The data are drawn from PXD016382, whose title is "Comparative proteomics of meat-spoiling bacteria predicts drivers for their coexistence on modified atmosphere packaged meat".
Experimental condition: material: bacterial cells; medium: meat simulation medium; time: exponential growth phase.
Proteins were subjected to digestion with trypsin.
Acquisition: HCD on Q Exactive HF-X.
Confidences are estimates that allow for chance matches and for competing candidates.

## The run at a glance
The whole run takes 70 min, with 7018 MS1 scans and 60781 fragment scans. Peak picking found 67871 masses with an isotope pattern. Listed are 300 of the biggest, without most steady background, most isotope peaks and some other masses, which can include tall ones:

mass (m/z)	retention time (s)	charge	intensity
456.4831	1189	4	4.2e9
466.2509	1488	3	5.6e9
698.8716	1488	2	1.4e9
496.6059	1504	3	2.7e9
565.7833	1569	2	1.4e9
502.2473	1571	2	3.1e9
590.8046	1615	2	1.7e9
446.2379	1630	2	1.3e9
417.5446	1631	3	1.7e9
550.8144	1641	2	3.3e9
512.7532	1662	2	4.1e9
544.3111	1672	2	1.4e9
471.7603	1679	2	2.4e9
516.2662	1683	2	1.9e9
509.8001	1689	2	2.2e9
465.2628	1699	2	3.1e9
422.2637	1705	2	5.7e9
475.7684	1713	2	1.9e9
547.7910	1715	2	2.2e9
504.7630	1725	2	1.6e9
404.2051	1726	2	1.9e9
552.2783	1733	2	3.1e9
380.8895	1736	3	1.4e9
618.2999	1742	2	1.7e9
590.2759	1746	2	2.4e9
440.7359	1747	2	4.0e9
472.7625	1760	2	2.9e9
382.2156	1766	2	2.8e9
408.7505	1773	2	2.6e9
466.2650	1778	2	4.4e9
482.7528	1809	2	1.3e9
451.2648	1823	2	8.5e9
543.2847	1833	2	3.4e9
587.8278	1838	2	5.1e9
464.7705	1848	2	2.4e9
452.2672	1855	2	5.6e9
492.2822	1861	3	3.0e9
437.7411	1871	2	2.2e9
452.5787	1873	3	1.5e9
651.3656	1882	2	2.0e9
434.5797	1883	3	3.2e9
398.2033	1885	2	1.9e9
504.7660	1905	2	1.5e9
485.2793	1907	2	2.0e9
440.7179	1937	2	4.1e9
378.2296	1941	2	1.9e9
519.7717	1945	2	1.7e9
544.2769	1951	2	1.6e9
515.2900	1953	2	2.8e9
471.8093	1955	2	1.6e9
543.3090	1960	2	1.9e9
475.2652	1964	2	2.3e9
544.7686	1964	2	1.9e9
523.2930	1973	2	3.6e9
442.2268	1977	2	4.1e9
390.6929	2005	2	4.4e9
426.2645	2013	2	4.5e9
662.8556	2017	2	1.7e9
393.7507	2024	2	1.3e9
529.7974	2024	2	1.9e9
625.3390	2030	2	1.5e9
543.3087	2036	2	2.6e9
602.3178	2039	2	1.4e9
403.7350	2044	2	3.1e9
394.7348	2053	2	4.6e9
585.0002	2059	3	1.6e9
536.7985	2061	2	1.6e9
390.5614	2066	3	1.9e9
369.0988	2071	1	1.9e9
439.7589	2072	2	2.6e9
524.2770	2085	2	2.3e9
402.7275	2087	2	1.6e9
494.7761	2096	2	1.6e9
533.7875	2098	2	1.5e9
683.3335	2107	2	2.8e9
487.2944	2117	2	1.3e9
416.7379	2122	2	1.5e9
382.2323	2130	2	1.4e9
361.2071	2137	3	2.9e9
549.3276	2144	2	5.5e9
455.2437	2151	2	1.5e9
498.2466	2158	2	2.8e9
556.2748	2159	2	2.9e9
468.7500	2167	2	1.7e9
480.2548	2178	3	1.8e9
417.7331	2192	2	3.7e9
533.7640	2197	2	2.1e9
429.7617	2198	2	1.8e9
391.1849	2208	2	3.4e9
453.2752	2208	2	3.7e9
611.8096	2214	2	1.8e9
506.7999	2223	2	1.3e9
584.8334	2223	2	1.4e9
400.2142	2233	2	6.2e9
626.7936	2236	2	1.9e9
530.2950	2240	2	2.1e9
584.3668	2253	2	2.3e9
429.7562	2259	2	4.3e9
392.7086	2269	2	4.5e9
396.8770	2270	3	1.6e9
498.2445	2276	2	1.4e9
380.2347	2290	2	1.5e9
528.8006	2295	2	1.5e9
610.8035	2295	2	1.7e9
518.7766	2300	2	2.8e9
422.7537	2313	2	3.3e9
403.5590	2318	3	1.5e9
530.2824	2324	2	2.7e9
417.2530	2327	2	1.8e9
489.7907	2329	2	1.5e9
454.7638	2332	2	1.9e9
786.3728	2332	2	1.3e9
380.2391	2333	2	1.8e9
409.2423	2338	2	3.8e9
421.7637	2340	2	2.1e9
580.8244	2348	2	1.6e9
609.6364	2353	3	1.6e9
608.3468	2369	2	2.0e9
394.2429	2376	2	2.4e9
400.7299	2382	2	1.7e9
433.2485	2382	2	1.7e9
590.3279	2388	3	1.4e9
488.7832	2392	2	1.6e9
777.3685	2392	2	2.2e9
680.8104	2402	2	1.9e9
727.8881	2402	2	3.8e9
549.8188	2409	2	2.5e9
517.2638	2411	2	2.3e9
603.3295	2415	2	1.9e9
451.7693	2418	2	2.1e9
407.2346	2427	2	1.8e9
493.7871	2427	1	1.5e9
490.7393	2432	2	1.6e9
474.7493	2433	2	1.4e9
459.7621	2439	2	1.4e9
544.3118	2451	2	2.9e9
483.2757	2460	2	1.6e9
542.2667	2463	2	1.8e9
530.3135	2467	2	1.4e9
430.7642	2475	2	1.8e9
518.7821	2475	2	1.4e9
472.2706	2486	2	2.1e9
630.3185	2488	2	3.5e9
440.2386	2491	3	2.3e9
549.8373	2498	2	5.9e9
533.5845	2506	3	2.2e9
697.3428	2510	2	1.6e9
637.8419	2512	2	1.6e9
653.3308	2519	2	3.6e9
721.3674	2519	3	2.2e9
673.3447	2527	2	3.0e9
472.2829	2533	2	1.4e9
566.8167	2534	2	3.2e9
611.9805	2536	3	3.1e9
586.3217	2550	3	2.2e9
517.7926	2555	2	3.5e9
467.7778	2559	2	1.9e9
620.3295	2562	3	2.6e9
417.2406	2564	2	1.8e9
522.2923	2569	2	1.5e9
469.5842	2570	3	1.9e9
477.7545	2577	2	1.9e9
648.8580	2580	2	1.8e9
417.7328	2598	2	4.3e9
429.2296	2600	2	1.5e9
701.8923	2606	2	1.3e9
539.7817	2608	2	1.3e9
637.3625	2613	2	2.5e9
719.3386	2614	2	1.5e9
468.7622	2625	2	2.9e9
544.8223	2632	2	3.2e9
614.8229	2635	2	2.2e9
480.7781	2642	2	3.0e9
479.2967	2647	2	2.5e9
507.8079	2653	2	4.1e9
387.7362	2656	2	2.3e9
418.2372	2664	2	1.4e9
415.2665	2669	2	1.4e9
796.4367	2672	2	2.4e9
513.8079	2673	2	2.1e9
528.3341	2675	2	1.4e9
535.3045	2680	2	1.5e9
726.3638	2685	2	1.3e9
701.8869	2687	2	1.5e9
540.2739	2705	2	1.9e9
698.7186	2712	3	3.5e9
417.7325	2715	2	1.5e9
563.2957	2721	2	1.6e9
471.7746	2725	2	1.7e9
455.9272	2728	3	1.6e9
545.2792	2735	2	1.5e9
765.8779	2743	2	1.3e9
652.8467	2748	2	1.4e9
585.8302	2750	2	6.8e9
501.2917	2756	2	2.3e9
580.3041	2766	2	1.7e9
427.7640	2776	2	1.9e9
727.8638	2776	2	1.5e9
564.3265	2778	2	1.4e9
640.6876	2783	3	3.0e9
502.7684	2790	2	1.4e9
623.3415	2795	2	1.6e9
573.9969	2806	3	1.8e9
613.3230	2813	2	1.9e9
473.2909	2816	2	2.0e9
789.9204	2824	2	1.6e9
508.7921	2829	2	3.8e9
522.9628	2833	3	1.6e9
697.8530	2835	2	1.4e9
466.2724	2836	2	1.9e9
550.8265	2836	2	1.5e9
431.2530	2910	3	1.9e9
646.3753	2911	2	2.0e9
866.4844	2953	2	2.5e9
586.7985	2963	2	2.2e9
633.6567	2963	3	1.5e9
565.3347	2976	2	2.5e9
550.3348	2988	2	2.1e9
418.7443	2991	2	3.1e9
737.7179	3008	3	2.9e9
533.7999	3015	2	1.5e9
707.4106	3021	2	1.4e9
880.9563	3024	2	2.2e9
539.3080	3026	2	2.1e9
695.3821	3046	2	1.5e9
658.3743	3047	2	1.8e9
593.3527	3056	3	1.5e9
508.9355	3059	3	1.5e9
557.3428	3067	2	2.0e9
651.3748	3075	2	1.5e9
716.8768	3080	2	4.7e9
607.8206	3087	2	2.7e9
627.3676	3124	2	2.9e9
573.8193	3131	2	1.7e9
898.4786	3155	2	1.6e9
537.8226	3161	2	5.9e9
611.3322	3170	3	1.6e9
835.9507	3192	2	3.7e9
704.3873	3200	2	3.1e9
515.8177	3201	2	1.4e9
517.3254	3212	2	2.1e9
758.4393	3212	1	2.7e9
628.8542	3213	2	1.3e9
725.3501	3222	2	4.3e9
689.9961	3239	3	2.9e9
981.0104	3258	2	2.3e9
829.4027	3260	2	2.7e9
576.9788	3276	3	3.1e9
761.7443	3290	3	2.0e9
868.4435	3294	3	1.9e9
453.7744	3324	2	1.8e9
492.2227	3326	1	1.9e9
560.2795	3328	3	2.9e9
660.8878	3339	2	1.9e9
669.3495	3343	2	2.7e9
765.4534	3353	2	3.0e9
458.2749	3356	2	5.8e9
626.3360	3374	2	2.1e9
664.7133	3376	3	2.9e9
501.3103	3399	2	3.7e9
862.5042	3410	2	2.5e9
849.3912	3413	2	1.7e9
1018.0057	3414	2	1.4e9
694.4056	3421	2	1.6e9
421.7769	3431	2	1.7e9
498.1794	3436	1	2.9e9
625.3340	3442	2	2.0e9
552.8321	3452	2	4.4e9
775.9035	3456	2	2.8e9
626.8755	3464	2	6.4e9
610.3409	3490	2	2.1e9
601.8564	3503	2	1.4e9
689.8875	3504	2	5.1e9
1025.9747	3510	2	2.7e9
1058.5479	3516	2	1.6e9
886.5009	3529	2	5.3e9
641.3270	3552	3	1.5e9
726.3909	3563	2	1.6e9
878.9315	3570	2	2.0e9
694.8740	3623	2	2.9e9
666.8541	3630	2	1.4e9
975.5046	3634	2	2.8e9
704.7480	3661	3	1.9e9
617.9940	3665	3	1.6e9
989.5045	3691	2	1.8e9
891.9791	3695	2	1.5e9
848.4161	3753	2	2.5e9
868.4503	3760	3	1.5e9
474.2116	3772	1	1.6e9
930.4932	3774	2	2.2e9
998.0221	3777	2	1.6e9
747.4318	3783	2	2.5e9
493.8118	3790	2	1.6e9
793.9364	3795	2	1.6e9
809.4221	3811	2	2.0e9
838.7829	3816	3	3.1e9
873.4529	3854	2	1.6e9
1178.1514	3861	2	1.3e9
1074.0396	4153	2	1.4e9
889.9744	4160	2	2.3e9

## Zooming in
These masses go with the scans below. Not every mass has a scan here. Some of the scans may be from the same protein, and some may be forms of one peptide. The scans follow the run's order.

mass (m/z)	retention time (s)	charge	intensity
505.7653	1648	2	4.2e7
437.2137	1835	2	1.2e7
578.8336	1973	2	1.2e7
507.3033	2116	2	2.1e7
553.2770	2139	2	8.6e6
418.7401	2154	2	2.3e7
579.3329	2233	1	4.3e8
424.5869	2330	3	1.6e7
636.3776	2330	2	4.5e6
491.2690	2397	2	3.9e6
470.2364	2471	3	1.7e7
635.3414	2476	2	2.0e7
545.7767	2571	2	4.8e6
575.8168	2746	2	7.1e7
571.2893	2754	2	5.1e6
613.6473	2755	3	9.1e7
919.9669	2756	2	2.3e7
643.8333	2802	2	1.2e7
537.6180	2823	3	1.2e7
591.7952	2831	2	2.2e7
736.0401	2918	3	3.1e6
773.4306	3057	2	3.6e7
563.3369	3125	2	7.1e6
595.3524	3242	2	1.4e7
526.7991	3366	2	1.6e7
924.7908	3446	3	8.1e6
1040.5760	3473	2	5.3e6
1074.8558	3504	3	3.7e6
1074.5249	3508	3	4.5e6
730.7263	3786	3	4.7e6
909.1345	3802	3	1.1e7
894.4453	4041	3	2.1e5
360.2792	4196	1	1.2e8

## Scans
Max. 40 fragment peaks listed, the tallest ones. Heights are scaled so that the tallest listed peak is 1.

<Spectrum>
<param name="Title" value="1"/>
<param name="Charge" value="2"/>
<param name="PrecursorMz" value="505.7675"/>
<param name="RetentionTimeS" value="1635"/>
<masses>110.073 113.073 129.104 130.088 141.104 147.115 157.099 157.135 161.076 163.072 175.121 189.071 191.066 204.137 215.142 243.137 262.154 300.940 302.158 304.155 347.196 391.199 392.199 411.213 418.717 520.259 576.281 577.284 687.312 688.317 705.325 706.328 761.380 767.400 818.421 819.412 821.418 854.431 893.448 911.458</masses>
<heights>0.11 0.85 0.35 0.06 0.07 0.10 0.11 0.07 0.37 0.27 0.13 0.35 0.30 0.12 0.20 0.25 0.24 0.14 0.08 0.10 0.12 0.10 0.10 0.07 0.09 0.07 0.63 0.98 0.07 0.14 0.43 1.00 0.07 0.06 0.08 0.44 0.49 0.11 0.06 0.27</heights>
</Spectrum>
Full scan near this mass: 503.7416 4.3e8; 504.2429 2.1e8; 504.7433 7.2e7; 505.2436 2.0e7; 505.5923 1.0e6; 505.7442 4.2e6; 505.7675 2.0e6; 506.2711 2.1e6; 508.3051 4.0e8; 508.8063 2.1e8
Explained peaks: 147.12 y1, 347.20 y3, 767.40 y7, 854.43 y8, 911.46 y9, 157.10 b2, 130.09 y1-NH3, 418.72 y8-H2O^2, 893.45 y9-H2O, 129.10 a2
Leading candidate: VGSGTYVAEK (90%)

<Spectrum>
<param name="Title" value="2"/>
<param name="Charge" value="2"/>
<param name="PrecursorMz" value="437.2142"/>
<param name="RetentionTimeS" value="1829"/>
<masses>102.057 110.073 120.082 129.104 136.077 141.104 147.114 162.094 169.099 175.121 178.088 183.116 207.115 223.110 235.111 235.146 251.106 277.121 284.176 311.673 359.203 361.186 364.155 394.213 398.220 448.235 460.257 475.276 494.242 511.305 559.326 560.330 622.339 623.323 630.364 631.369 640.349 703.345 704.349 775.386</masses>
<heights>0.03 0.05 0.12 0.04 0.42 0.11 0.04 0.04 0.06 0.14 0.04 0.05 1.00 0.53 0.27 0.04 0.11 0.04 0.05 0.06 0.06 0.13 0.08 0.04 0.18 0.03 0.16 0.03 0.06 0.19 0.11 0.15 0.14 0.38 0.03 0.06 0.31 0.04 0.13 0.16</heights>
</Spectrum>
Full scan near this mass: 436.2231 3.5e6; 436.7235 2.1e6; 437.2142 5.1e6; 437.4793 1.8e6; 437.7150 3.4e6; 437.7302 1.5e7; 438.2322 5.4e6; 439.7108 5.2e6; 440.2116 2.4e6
Explained peaks: 175.12 y1, 361.19 y3, 460.26 y4, 623.32 y5, 251.11 b2, 223.11 a2, 102.06 imm E, 136.08 imm Y
Leading candidate: SYYVGER (99%)
Likely also present: SFEIGGHK [z=2] - 147.11 y1, 235.11 b2, 284.18 y2, 364.16 b3, 398.22 y4, 511.31 y5, 640.35 y6

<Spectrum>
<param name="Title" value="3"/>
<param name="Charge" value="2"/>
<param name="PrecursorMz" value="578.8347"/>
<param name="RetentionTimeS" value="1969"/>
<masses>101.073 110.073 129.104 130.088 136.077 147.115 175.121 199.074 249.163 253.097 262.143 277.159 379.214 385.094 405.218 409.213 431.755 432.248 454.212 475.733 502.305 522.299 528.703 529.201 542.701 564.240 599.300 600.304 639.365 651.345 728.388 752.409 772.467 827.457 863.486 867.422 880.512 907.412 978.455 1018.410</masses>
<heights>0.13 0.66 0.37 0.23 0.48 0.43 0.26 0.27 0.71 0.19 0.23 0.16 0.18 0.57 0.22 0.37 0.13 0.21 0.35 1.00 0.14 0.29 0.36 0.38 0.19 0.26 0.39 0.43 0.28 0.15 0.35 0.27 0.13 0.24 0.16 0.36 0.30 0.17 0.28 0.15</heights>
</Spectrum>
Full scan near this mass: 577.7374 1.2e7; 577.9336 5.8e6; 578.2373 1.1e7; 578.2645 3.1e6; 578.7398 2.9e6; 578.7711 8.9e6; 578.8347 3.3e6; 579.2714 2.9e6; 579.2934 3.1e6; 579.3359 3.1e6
Explained peaks: 147.12 y1, 502.31 y4, 639.37 y5, 880.51 y7, 277.16 b2, 405.22 b3, 129.10 y1-H2O, 130.09 y1-NH3, 863.49 y7-NH3, 432.25 y7-NH3^2, 249.16 a2, 379.21 int(QIH), 101.07 imm Q, 110.07 imm H, 136.08 imm Y
Leading candidate: YIQIHNQIK (99%)

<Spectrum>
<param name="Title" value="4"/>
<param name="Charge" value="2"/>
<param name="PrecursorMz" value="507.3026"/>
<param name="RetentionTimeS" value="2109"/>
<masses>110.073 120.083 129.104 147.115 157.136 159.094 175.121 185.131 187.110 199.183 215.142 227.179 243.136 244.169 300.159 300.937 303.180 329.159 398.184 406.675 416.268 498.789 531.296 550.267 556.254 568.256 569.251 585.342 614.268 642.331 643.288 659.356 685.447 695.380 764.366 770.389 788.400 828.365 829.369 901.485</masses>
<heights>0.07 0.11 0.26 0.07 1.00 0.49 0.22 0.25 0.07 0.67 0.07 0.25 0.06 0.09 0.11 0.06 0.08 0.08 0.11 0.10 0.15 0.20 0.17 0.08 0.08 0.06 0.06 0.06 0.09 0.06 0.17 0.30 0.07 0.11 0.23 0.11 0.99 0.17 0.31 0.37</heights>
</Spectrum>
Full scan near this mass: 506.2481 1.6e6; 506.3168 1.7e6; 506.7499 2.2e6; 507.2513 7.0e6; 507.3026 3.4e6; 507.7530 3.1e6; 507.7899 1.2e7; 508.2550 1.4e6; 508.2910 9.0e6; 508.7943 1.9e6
Explained peaks: 175.12 y1, 685.45 y6, 329.16 b3, 498.79 precursor-NH3^2
Leading candidate: RGDAILNVR (90%)

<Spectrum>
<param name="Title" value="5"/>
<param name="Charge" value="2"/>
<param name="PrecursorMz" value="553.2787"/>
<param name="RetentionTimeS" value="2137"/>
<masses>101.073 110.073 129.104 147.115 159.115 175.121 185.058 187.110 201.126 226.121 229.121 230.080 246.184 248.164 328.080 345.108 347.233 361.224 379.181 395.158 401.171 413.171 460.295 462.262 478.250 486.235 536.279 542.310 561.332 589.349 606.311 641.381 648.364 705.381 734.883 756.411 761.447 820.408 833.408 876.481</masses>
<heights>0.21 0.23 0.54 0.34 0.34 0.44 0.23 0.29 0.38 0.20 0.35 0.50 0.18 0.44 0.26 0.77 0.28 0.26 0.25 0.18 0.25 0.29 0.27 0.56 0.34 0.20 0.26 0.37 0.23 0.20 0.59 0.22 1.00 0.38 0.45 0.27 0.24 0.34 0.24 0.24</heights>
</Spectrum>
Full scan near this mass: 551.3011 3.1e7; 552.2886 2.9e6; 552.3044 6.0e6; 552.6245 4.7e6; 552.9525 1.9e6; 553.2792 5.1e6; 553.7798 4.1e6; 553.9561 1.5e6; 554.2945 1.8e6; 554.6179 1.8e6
Explained peaks: 175.12 y1, 379.18 y3, 478.25 y4, 606.31 y5, 705.38 y6, 820.41 y7, 401.17 b4, 542.31 y5-CH4SO, 641.38 y6-CH4SO, 756.41 y7-CH4SO, 101.07 imm Q
Leading candidate: GDLDVQVM[+15.9949]GR (99%)
Likely also present: KNNEPQLDEEVVSR [z=3] - 361.22 y3, 460.30 y4, 486.24 b4, 833.41 y7

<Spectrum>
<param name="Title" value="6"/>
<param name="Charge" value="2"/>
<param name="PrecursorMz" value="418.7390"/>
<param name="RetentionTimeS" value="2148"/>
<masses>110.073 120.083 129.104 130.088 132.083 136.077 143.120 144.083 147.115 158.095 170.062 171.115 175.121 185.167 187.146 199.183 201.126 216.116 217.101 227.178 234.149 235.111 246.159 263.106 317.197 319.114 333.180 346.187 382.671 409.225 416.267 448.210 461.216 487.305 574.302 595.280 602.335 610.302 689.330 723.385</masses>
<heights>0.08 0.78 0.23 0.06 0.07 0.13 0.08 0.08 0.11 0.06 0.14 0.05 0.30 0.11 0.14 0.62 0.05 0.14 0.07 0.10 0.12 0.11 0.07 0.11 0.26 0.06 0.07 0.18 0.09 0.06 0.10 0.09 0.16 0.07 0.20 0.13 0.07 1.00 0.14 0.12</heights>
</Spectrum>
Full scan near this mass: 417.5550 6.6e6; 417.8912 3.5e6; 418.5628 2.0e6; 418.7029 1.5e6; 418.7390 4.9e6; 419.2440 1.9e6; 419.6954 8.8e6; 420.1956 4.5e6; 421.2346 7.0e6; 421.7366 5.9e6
Explained peaks: 175.12 y1, 409.23 y3, 610.30 y5, 723.39 y6, 227.18 b2, 158.10 y1-NH3, 199.18 a2, 201.13 int(IS), 217.10 int(FS-H2O), 235.11 int(FS), 120.08 imm F
Leading candidate: LISNFSR (95%)
Likely also present: FKQTFDAVAAR [z=3] - 246.16 y2, 317.20 y3, 416.27 y4, 487.31 y5, 602.34 y6

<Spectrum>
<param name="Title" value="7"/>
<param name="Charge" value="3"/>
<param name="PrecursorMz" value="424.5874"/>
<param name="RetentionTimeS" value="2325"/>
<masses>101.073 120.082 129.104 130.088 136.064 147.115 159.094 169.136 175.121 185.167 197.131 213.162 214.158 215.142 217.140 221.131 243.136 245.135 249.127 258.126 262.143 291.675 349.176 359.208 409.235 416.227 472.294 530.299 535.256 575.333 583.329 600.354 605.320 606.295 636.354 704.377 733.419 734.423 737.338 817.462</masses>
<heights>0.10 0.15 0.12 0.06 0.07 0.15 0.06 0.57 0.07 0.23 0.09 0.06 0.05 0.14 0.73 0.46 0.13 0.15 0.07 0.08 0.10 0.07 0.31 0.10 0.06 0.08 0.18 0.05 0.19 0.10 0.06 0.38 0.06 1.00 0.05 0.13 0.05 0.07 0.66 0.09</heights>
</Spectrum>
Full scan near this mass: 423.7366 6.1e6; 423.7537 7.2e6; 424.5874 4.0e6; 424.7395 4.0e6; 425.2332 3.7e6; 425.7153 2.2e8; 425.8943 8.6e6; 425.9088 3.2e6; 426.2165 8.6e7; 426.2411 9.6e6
Explained peaks: 175.12 y1, 575.33 y5, 704.38 y6, 817.46 y7, 409.24 y7^2, 530.30 y9^2, 213.16 b2, 185.17 a2
Leading candidate: VIEIIEASNKR (90%)

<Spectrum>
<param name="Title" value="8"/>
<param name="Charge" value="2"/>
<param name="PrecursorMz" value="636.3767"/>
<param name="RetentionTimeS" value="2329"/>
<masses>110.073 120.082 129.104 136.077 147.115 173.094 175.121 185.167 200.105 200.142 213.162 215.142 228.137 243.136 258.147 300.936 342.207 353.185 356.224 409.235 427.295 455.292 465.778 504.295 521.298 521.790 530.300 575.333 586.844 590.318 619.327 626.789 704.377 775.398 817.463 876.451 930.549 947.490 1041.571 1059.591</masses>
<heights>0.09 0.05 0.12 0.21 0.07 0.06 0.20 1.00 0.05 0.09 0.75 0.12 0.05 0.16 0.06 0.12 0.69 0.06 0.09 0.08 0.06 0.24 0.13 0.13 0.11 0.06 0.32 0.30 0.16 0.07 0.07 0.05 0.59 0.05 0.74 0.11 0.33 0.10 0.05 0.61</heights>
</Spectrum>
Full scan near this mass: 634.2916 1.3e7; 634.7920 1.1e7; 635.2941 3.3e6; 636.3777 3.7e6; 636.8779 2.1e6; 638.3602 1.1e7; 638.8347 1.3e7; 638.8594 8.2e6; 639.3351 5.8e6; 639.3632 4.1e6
Same neutral mass as scan 7, in a different charge state and at about the same time. The peaks in common include that scan's b2, y1, y5, y6, y7, y7^2 and y9^2.
Explained peaks: 175.12 y1, 504.30 y4, 575.33 y5, 704.38 y6, 817.46 y7, 409.24 y7^2, 930.55 y8, 465.78 y8^2, 1059.59 y9, 530.30 y9^2, 586.84 y10^2, 213.16 b2, 342.21 b3, 455.29 b4, 521.30 y9-H2O^2, 521.79 y9-NH3^2, 185.17 a2, 427.30 a4, 215.14 int(IE-CO), 243.14 int(IE), 356.22 int(IEI)
Leading candidate: VIEIIEASNKR (99%)

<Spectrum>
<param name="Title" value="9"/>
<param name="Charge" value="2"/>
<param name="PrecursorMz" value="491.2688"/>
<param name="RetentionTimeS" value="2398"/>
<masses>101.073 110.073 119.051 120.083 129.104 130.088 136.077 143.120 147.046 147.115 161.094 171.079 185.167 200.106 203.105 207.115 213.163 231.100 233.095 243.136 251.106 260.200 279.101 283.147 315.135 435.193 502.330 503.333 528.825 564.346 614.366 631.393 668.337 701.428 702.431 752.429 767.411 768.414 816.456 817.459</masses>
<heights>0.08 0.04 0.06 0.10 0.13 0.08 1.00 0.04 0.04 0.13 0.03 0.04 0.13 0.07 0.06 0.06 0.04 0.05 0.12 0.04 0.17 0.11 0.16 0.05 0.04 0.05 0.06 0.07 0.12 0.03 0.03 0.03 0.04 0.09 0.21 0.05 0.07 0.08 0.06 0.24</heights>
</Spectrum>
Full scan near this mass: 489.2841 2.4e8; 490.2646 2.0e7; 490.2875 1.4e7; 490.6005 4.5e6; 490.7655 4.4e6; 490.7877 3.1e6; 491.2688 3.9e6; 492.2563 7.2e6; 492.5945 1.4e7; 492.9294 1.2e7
Explained peaks: 147.12 y1, 260.20 y2, 502.33 y4, 701.43 y6, 816.46 y7, 279.10 b2, 129.10 y1-H2O, 130.09 y1-NH3, 251.11 a2, 200.11 int(AQ), 243.14 int(LE), 315.14 int(DAQ), 101.07 imm Q, 136.08 imm Y, 503.33 y4 13C, 702.43 y6 13C, 817.46 y7 13C
Leading candidate: YDAQLELK picked at isotope +2 (99%)

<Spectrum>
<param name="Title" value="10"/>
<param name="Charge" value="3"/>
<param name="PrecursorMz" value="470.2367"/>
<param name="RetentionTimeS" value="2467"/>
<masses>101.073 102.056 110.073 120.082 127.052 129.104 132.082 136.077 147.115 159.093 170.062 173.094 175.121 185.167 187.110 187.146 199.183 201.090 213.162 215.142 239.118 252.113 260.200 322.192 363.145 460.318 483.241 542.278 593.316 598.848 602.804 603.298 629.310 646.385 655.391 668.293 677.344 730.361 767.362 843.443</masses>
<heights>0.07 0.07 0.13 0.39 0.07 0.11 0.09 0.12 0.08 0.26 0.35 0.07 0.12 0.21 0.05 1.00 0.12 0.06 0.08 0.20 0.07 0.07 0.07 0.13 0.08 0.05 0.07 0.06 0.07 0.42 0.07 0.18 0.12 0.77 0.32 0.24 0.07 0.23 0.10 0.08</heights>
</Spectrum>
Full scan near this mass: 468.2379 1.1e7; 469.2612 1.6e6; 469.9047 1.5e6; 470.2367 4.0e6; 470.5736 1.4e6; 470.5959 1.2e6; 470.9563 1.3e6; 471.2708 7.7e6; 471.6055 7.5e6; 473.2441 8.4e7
Explained peaks: 175.12 y1, 542.28 y4, 629.31 y5, 730.36 y6, 843.44 y7, 602.80 y11-H2O^2, 603.30 y11-NH3^2, 252.11 int(GGH), 101.07 imm Q, 110.07 imm H, 120.08 imm F, 136.08 imm Y, 159.09 imm W
Leading candidate: WQGGHLTSGFYR (90%)

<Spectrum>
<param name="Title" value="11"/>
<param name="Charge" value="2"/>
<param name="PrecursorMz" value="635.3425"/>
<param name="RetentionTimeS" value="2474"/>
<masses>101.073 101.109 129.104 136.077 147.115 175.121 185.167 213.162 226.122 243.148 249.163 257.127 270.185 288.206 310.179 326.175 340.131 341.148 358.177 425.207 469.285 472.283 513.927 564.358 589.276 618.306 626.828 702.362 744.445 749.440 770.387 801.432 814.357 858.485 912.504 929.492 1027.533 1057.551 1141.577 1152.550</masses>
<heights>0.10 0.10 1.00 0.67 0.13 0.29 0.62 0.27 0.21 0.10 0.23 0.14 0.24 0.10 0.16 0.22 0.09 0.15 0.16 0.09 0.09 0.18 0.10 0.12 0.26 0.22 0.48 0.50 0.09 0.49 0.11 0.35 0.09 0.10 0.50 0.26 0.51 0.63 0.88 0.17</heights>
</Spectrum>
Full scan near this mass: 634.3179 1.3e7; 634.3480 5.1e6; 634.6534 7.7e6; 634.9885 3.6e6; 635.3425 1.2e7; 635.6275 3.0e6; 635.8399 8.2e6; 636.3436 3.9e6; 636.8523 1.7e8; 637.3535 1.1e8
Explained peaks: 175.12 y1, 288.21 y2, 564.36 y4, 749.44 y6, 912.50 y7, 1027.53 y8, 1141.58 y9, 243.15 b2, 358.18 b3, 226.12 b2-NH3, 341.15 b3-NH3, 101.11 a1, 626.83 precursor-NH3^2, 101.07 imm Q, 136.08 imm Y
Leading candidate: KNDYGQYLLR (99%)
Likely also present: VLGAQVLNENGR [z=2] - 213.16 b2, 270.19 b3, 469.29 b5, 589.28 y5, 702.36 y6, 801.43 y7, 929.49 y8, 1057.55 y10

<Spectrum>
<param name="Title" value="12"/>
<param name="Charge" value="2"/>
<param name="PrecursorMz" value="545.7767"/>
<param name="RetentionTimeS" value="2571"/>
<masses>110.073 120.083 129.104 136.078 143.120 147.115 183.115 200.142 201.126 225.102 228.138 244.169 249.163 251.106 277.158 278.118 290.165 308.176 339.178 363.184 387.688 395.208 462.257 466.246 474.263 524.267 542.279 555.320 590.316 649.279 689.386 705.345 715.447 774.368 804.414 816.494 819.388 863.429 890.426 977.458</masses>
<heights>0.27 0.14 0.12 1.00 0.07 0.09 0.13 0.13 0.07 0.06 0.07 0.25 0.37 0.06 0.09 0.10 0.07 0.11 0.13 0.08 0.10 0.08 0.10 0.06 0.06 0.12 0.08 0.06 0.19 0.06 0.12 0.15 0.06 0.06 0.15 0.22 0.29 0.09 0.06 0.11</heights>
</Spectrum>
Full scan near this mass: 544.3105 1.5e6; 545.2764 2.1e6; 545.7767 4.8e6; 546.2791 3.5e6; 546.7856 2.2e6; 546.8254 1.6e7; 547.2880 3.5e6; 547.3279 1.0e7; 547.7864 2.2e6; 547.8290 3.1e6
Explained peaks: 363.18 y3, 462.26 y4, 590.32 y5, 689.39 y6, 804.41 y7
Leading candidate: GDLDVQVMGR picked at isotope +1 (90%)

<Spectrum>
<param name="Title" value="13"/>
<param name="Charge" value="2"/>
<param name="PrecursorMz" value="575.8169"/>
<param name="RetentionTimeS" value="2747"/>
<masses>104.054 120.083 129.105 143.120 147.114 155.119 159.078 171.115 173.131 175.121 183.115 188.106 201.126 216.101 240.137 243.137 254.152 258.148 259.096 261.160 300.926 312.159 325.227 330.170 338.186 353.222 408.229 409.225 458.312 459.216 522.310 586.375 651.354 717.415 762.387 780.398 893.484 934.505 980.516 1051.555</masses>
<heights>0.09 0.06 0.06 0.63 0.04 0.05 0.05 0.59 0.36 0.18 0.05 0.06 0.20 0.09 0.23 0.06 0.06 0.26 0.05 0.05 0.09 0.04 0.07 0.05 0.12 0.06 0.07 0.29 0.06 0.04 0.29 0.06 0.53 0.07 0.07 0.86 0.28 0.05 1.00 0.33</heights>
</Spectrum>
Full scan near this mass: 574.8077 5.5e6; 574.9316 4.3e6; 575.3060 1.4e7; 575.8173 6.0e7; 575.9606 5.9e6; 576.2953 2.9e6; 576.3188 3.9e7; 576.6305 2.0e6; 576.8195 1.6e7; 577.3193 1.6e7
Explained peaks: 175.12 y1, 338.19 y2, 409.23 y3, 522.31 y4, 651.35 y5, 780.40 y6, 893.48 y7, 980.52 y8, 1051.56 y9, 171.12 b2, 258.15 b3, 762.39 y6-H2O, 240.14 b3-H2O, 353.22 b4-H2O, 143.12 a2, 159.08 int(AS), 173.13 int(SL-CO), 183.12 int(SL-H2O), 201.13 int(SL), 243.14 int(LE), 259.10 int(EE), 459.22 int(SLEE)
Leading candidate: VASLEEIAYR (99%)
Likely also present: IDTHPENMAMQAVIR [z=3] - 330.17 b3, 458.31 y4, 586.38 y5, 717.42 y6

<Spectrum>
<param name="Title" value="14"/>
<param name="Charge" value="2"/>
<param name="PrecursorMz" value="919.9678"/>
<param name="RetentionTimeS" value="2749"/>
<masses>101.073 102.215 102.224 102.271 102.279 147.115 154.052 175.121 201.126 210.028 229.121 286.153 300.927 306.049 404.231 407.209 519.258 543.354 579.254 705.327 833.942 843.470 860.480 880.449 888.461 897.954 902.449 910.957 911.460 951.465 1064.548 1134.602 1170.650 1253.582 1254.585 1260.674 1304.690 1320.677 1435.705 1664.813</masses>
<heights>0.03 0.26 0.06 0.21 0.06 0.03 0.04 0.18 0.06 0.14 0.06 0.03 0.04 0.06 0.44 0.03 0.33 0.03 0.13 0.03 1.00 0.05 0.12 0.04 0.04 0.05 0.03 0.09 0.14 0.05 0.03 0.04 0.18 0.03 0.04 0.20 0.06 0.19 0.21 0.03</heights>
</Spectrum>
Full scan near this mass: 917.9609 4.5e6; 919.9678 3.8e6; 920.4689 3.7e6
Explained peaks: 175.12 y1, 404.23 y3, 519.26 y4, 705.33 y6, 951.47 y8, 1064.55 y9, 1260.67 y11, 833.94 y14^2, 579.25 b5, 888.46 b8, 1134.60 b10, 1320.68 b12, 1435.71 b13, 1664.81 b15, 286.15 y2-NH3, 910.96 precursor-H2O^2, 911.46 precursor-NH3^2, 407.21 int(SYR), 101.07 imm Q
Leading candidate: GDSYRPVIFVADDTQR (99%)

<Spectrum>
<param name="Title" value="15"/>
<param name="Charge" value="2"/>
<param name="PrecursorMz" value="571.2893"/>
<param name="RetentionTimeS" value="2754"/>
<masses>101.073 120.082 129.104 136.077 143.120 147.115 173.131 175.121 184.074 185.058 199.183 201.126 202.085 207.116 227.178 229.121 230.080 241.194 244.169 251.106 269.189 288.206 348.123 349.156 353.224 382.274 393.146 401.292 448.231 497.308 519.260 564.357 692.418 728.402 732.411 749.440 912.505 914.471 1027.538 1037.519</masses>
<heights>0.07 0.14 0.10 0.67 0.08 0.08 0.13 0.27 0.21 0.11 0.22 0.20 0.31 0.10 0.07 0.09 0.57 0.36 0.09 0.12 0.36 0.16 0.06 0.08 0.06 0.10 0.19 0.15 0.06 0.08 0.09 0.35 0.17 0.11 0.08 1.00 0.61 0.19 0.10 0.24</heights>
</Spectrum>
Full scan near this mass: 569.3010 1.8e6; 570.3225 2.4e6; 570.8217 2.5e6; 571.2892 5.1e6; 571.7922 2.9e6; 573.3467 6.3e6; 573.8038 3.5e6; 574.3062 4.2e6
Compared with scan 11, the neutral mass is about 128.11 Da lighter. The peaks in common include scan 11's y1, y2, y4, y6, y7 and y8.
Explained peaks: 175.12 y1, 288.21 y2, 401.29 y3, 564.36 y4, 692.42 y5, 749.44 y6, 912.51 y7, 1027.54 y8, 230.08 b2, 393.15 b3, 732.41 y6-NH3, 202.09 a2, 199.18 int(LL-CO), 227.18 int(LL), 349.16 int(YGQ), 101.07 imm Q, 136.08 imm Y
Leading candidate: NDYGQYLLR (90%)

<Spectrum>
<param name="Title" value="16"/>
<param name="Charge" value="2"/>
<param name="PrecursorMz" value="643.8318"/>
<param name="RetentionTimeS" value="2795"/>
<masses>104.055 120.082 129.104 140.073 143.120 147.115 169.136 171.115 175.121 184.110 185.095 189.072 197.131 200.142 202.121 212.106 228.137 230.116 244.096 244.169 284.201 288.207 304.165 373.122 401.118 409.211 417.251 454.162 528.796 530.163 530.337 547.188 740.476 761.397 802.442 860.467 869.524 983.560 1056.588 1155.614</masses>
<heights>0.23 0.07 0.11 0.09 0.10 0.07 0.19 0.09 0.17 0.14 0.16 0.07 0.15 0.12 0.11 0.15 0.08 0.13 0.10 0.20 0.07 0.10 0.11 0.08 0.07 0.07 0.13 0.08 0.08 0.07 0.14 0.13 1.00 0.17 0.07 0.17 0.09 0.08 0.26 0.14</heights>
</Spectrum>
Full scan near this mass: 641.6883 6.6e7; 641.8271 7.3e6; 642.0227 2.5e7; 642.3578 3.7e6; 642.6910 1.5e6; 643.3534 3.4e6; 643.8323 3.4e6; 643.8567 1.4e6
Explained peaks: 175.12 y1, 304.17 y2, 417.25 y3, 530.34 y4, 740.48 y6, 869.52 y7, 983.56 y8, 1155.61 y10, 189.07 b2, 547.19 b5, 401.12 b4-NH3, 530.16 b5-NH3, 244.10 int(NE), 104.06 imm M
Leading candidate: MGDNEPILLER (99%)

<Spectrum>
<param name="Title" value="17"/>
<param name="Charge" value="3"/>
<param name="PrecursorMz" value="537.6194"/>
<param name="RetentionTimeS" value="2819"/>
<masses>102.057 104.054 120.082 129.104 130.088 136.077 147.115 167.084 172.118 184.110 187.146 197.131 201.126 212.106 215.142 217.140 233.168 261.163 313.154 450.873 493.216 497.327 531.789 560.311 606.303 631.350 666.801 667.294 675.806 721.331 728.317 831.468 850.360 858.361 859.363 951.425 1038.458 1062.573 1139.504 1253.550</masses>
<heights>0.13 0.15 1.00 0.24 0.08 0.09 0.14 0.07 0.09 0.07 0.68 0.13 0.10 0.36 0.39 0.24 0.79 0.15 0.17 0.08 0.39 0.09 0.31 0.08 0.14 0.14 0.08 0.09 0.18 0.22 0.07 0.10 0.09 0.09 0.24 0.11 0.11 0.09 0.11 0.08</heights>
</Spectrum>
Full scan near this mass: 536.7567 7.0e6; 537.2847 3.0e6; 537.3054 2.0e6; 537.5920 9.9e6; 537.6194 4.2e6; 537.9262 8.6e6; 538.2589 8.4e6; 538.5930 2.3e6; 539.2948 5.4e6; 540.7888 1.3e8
Explained peaks: -
Leading candidate: no confident match

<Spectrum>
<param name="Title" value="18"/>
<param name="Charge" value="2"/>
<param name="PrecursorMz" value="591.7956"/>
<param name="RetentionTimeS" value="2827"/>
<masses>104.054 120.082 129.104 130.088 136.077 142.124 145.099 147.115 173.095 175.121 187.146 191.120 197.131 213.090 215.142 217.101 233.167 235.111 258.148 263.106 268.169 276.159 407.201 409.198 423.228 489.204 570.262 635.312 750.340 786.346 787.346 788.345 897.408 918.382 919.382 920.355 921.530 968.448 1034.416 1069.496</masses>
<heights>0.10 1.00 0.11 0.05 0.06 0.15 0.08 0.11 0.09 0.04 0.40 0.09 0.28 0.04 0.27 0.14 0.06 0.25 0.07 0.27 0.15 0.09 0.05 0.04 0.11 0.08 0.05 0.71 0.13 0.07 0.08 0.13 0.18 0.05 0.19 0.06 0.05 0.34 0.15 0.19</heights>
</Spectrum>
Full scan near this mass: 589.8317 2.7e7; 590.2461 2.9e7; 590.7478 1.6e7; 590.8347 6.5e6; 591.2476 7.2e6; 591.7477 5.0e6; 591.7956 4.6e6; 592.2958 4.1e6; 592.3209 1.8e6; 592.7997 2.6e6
Explained peaks: 147.12 y1, 276.16 y2, 423.23 y3, 635.31 y5, 750.34 y6, 897.41 y7, 968.45 y8, 1069.50 y9, 215.14 b2, 129.10 y1-H2O, 130.09 y1-NH3, 258.15 y2-H2O, 197.13 b2-H2O, 268.17 b3-H2O, 187.15 a2, 145.10 int(TA-CO), 173.10 int(TA), 213.09 int(DP), 235.11 int(FD-CO), 263.11 int(FD), 489.20 int(PDFE), 120.08 imm F
Leading candidate: ITAFDPDFEK (99%)

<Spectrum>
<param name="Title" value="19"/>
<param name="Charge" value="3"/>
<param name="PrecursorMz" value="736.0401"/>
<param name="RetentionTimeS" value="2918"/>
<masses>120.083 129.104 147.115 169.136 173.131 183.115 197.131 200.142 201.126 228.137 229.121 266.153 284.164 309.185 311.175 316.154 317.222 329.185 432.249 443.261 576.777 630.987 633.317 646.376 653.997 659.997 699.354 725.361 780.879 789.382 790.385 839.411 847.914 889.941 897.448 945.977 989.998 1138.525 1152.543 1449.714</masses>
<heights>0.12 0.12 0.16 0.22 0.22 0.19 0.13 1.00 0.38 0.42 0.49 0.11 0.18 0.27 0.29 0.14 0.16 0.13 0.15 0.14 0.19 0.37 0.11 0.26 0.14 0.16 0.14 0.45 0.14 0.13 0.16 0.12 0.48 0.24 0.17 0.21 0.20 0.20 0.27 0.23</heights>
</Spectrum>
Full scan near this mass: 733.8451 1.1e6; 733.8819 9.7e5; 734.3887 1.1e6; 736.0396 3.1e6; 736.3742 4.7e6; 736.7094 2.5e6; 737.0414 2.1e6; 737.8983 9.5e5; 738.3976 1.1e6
Explained peaks: 699.35 y5, 1138.53 y9, 1449.71 y12, 725.36 y12^2, 839.41 y14^2, 889.94 y15^2, 990.00 y17^2, 228.14 b2, 329.19 b3, 780.88 y13-H2O^2, 311.18 b3-H2O, 200.14 a2
Leading candidate: NITVTVEPTIGMHNPTYYR (90%)

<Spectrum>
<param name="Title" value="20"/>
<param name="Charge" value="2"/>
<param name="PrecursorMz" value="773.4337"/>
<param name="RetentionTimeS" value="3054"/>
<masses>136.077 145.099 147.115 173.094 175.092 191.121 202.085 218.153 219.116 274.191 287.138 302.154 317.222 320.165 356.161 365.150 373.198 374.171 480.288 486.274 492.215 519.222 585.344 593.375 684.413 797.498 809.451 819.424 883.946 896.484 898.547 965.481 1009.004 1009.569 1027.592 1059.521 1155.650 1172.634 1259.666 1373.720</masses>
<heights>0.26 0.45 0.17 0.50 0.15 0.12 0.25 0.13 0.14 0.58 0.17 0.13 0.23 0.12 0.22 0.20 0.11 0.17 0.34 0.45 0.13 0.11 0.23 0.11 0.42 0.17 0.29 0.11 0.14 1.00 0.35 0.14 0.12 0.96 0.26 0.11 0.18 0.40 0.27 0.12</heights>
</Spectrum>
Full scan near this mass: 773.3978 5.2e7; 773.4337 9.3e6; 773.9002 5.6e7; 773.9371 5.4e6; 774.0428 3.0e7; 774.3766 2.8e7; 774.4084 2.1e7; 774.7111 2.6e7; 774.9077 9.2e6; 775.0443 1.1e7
Explained peaks: 274.19 y2, 486.27 y4, 585.34 y5, 684.41 y6, 797.50 y7, 898.55 y8, 1027.59 y9, 1155.65 y10, 219.12 b2, 320.17 b3, 302.15 b3-H2O, 191.12 a2
Leading candidate: AFTAQETIVVPDVR (90%)

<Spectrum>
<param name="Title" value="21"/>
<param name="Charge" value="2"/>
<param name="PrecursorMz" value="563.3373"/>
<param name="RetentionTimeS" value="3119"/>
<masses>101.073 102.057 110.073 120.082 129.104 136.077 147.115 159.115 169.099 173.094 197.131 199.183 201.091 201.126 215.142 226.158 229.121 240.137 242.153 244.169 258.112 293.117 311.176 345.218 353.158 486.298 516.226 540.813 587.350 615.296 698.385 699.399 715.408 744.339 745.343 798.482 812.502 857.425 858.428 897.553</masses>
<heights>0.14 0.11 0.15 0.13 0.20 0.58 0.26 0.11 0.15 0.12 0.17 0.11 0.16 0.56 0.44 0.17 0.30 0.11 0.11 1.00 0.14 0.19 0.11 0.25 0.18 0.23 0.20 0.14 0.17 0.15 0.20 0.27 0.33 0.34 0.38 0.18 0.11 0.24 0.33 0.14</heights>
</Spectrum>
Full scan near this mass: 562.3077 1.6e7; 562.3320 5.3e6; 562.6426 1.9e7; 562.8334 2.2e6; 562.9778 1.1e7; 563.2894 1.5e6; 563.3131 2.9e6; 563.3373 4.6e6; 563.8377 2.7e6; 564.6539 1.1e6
Explained peaks: 147.12 y1, 486.30 y4, 798.48 y7, 897.55 y8, 229.12 b2, 129.10 y1-H2O, 201.13 a2, 101.07 imm Q, 102.06 imm E
Leading candidate: DIVAQLPEIK (90%)
Likely also present: NTHYVELIQEITPK [z=3] - 244.17 y2, 345.22 y3, 516.23 b4, 587.35 y5, 615.30 b5, 715.41 y6, 744.34 b6, 857.43 b7

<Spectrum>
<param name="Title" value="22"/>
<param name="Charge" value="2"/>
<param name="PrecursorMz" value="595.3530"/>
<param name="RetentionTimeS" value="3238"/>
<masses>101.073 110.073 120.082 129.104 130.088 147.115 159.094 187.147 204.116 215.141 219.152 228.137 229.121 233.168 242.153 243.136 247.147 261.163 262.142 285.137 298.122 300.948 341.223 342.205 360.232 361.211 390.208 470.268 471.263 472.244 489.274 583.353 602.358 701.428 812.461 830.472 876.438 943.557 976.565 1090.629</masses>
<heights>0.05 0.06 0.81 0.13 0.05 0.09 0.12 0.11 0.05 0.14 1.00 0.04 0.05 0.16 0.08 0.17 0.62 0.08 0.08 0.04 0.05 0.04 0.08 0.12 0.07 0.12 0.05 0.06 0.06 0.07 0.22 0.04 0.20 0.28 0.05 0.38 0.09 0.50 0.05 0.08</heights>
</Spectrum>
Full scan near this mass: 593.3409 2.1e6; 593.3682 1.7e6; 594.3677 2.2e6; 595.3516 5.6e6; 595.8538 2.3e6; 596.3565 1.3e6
Explained peaks: 147.12 y1, 262.14 y2, 361.21 y3, 602.36 y5, 830.47 y7, 943.56 y8, 1090.63 y9, 247.15 b2, 360.23 b3, 489.27 b4, 701.43 b6, 129.10 y1-H2O, 130.09 y1-NH3, 472.24 y4-NH3, 471.26 b4-H2O, 812.46 b7-NH3, 219.15 a2, 215.14 int(LE-CO), 228.14 int(QV), 229.12 int(EV), 233.17 int(FL-CO), 242.15 int(IQ), 243.14 int(LE), 261.16 int(FL), 341.22 int(VIQ), 342.21 int(LEV), 390.21 int(FLE), 470.27 int(EVIQ), 101.07 imm Q, 120.08 imm F
Leading candidate: VFLEVIQVDK (99%)

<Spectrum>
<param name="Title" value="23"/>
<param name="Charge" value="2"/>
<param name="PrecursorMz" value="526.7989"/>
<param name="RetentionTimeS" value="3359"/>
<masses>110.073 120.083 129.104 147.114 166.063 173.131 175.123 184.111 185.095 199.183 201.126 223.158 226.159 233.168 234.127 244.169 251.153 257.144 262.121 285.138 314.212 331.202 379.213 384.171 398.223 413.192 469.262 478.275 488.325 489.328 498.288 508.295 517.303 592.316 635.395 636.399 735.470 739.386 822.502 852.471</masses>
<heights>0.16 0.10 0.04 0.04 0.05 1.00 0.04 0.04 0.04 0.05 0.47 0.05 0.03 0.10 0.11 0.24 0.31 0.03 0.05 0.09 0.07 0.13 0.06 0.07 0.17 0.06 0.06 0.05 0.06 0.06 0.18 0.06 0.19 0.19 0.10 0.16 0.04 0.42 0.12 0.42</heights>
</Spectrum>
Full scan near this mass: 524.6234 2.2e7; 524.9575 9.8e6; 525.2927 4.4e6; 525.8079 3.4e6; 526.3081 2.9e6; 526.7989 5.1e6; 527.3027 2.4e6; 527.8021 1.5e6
Explained peaks: 147.11 y1, 244.17 y2, 331.20 y3, 478.28 y4, 592.32 y5, 739.39 y6, 852.47 y7, 201.13 b2, 314.21 b3, 129.10 y1-H2O, 226.16 y2-H2O, 173.13 a2, 185.10 int(SP), 234.13 int(FN-CO), 262.12 int(FN), 120.08 imm F
Leading candidate: SLLFNFSPK (99%)

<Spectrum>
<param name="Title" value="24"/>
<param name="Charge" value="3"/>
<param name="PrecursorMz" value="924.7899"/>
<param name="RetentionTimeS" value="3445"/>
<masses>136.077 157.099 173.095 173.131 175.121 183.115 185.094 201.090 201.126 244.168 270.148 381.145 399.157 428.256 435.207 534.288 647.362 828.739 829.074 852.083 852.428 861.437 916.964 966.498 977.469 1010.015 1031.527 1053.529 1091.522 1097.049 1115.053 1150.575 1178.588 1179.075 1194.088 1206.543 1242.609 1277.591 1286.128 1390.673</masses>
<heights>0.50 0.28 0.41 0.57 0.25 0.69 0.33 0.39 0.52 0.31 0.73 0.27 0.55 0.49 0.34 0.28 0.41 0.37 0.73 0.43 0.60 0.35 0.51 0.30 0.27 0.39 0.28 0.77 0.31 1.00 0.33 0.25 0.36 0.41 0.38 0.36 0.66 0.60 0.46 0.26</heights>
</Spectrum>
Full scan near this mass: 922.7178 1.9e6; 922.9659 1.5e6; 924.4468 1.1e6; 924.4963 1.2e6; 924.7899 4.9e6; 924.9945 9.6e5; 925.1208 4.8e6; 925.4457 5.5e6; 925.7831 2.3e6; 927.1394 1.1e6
Explained peaks: 175.12 y1, 435.21 y3, 534.29 y4, 647.36 y5, 1091.52 y9, 1206.54 y10, 1277.59 y11, 1390.67 y12, 1115.05 y19^2, 1150.58 y20^2, 1194.09 y21^2, 1242.61 y22^2, 828.74 y22^3, 1286.13 y23^2, 201.13 b2, 183.12 b2-H2O, 270.15 b3-H2O, 173.13 a2, 829.07 y22^3 13C
Leading candidate: VTSPSASEIMHLQLADDDDVLVMER picked at isotope +1 (90%)

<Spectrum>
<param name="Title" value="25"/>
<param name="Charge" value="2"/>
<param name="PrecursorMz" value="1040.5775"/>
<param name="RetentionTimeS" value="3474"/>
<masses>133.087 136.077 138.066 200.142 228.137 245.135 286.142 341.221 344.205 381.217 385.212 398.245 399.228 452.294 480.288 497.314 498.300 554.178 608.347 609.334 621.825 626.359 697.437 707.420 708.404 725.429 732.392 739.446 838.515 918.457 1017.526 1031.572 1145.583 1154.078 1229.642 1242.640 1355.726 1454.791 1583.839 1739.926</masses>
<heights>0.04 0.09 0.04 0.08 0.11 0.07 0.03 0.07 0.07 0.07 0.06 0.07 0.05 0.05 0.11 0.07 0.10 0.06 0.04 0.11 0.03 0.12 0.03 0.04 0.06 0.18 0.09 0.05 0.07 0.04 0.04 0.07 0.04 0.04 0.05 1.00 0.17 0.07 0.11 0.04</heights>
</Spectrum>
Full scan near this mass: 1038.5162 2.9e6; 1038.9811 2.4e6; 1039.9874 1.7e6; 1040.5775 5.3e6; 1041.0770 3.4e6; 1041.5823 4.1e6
Explained peaks: 732.39 y6, 918.46 y8, 1017.53 y9, 1145.58 y11, 1242.64 y12, 621.83 y12^2, 1355.73 y13, 1454.79 y14, 1583.84 y15, 1739.93 y17, 228.14 b2, 341.22 b3, 398.25 b4, 497.31 b5, 626.36 b6, 725.43 b7, 838.52 b8, 381.22 b4-NH3, 480.29 b5-NH3, 608.35 b6-H2O, 609.33 b6-NH3, 707.42 b7-H2O, 708.40 b7-NH3, 200.14 a2, 697.44 a7, 1031.57 precursor-H2O^2, 286.14 int(GVE), 385.21 int(GVEV), 399.23 int(IGVE)
Leading candidate: QVIGVEVIPGAVADAQINMR (99%)

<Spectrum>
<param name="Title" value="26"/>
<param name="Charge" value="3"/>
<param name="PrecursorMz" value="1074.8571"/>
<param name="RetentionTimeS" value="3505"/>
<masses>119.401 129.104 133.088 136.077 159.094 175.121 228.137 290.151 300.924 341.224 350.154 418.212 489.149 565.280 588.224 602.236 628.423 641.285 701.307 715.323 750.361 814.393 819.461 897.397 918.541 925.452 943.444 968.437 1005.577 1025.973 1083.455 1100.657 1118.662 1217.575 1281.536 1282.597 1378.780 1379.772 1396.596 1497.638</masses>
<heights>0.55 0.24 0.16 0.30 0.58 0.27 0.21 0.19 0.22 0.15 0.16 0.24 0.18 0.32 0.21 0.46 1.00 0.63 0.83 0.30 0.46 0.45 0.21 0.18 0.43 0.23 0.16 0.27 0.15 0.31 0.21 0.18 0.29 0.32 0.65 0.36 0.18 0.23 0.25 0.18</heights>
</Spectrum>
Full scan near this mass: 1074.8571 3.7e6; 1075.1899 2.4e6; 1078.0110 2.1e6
Explained peaks: 175.12 y1, 290.15 y2, 418.21 y3, 565.28 y4, 750.36 y6, 897.40 y7, 968.44 y8, 1083.46 y9, 641.29 y11^2, 1396.60 y12, 1497.64 y13, 819.46 b7, 918.54 b8, 1005.58 b9, 1118.66 b10, 1217.58 y11-CH4SO, 1100.66 b10-H2O, 350.15 int(YW), 136.08 imm Y, 159.09 imm W
Leading candidate: KLTYAELVSIYWEQTDPTDAM[+15.9949]GQFQDR picked at isotope +1 (98%)

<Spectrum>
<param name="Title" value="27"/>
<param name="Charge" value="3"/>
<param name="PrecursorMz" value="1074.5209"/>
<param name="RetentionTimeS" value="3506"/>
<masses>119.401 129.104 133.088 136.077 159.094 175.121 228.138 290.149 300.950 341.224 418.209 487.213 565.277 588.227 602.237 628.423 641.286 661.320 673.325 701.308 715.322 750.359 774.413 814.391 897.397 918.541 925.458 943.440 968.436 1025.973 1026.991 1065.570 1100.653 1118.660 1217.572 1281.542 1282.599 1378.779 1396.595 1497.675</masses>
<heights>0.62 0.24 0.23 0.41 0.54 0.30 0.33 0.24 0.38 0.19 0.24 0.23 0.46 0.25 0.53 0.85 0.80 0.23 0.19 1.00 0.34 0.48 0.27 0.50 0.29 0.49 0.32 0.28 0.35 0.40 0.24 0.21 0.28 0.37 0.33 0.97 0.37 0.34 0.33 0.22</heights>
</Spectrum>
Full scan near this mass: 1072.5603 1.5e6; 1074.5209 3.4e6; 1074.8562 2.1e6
Explained peaks: 175.12 y1, 290.15 y2, 418.21 y3, 565.28 y4, 750.36 y6, 897.40 y7, 968.44 y8, 641.29 y11^2, 1396.60 y12, 918.54 b8, 1118.66 b10, 1217.57 y11-CH4SO, 1100.65 b10-H2O, 136.08 imm Y, 159.09 imm W
Leading candidate: KLTYAELVSIYWEQTDPTDAM[+15.9949]GQFQDR (90%)

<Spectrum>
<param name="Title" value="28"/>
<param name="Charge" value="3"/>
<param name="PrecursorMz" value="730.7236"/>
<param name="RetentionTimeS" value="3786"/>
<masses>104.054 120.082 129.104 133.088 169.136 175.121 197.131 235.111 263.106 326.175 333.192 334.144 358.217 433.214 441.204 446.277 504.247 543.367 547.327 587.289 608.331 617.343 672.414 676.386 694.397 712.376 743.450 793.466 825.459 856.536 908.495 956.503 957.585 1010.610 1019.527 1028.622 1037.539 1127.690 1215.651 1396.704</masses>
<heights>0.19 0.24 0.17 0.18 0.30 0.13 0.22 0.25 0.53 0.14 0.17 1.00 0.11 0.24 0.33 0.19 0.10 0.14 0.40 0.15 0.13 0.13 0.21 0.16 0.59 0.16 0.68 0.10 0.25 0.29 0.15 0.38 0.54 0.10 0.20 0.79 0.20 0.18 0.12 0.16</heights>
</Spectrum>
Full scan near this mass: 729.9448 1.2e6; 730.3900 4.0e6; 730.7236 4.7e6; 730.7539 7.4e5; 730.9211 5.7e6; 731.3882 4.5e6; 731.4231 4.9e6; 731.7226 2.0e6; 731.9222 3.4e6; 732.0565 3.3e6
Explained peaks: -
Leading candidate: unidentified

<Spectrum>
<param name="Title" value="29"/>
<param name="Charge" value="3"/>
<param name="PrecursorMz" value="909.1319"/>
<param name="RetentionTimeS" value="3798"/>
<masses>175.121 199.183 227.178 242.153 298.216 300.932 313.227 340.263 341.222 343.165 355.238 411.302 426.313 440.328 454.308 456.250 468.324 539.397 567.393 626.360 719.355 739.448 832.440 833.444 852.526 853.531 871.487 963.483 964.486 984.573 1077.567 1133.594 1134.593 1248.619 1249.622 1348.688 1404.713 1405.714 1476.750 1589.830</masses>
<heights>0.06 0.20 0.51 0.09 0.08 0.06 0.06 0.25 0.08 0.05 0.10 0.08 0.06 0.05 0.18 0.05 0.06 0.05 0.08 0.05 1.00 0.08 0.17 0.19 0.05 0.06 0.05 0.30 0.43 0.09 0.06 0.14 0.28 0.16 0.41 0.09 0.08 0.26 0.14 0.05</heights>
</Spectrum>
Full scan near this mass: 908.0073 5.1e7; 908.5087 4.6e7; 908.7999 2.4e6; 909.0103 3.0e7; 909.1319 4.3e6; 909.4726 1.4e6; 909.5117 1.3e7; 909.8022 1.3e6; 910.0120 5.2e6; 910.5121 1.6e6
Explained peaks: -
Leading candidate: no confident match

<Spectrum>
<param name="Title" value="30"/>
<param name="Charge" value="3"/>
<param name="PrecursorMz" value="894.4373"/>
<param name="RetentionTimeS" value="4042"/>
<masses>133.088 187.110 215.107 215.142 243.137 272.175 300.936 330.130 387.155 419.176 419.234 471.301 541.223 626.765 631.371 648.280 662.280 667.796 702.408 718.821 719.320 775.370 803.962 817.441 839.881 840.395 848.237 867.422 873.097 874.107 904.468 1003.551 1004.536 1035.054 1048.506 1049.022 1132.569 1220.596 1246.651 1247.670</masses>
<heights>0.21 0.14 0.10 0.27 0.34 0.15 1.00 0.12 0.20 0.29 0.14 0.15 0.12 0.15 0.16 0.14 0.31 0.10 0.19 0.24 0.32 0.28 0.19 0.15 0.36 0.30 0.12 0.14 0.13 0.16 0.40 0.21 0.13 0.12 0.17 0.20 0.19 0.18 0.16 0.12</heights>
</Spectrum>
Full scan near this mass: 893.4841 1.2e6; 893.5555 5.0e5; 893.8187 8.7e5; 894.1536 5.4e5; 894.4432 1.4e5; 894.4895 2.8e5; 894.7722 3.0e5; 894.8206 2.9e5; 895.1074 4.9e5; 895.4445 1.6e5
Explained peaks: -
Leading candidate: no peptide assigned

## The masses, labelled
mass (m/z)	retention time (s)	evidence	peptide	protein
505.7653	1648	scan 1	VGSGTYVAEK	GntR family transcriptional regulator (A0AB35G1G8)
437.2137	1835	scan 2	SYYVGER	GntR family transcriptional regulator (A0AB35G1G8)
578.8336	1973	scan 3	YIQIHNQIK	GntR family transcriptional regulator (A0AB35G1G8)
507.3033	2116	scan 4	RGDAILNVR	GntR family transcriptional regulator (A0AB35G1G8)
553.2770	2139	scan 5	GDLDVQVM[+15.9949]GR	rfbA
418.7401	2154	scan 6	LISNFSR	GntR family transcriptional regulator (A0AB35G1G8)
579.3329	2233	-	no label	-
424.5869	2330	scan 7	VIEIIEASNKR	rlmD
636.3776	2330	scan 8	VIEIIEASNKR	rlmD
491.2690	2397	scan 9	YDAQLELK picked at isotope +2	rlmD
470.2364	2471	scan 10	WQGGHLTSGFYR	rlmD
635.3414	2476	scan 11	KNDYGQYLLR	rfbA
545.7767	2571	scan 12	GDLDVQVMGR picked at isotope +1	rfbA
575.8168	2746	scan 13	VASLEEIAYR	rfbA
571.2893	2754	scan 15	NDYGQYLLR	rfbA
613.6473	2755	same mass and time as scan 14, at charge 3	GDSYRPVIFVADDTQR	msrA
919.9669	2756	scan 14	GDSYRPVIFVADDTQR	msrA
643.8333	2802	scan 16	MGDNEPILLER	GntR family transcriptional regulator (A0AB35G1G8)
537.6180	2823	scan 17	no label	-
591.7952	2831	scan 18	ITAFDPDFEK	rlmD
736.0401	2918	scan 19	NITVTVEPTIGMHNPTYYR	rlmD
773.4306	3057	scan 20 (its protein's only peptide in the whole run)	AFTAQETIVVPDVR	GAF domain-containing protein (A0AB35G0C5) (rests on one peptide)
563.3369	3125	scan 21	DIVAQLPEIK	rlmD
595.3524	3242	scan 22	VFLEVIQVDK	rlmD
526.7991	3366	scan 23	SLLFNFSPK	rlmD
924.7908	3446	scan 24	VTSPSASEIMHLQLADDDDVLVMER picked at isotope +1	GntR family transcriptional regulator (A0AB35G1G8)
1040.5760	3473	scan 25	QVIGVEVIPGAVADAQINMR	rlmD
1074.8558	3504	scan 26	KLTYAELVSIYWEQTDPTDAM[+15.9949]GQFQDR picked at isotope +1	msrA
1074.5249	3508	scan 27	KLTYAELVSIYWEQTDPTDAM[+15.9949]GQFQDR	msrA
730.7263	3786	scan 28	no label	-
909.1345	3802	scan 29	no label	-
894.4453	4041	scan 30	no label	-
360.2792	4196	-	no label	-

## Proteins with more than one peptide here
- Scans 1, 2, 3, 4, 6, 16 and 24: 7 peptides of GntR family transcriptional regulator (KII88_09360, A0AB35G1G8). These scans cover residues 9-17, 65-74, 106-130, 133-143, 150-156, 198-206 and 222-228 of its 235 residues.
- Scans 5, 11, 12, 13 and 15: 4 peptides of Glucose-1-phosphate thymidylyltransferase (rfbA, A0AB35FX99). These scans cover residues 208-217, 248-257 and 275-284 of its 290 residues.
- Scans 7, 8, 9, 10, 18, 19, 21, 22, 23 and 25: 9 peptides of 23S rRNA (Uracil(1939)-C(5))-methyltransferase RlmD (rlmD, A0AB35FXE6). These scans cover residues 48-57, 64-74, 95-102, 114-132, 141-152, 187-196, 233-251 and 333-352 of its 458 residues.
- Scans 14, 26 and 27: 2 peptides of Peptide methionine sulfoxide reductase MsrA (msrA, A0ABP2B4Z8). These scans cover residues 67-109 of its 175 residues.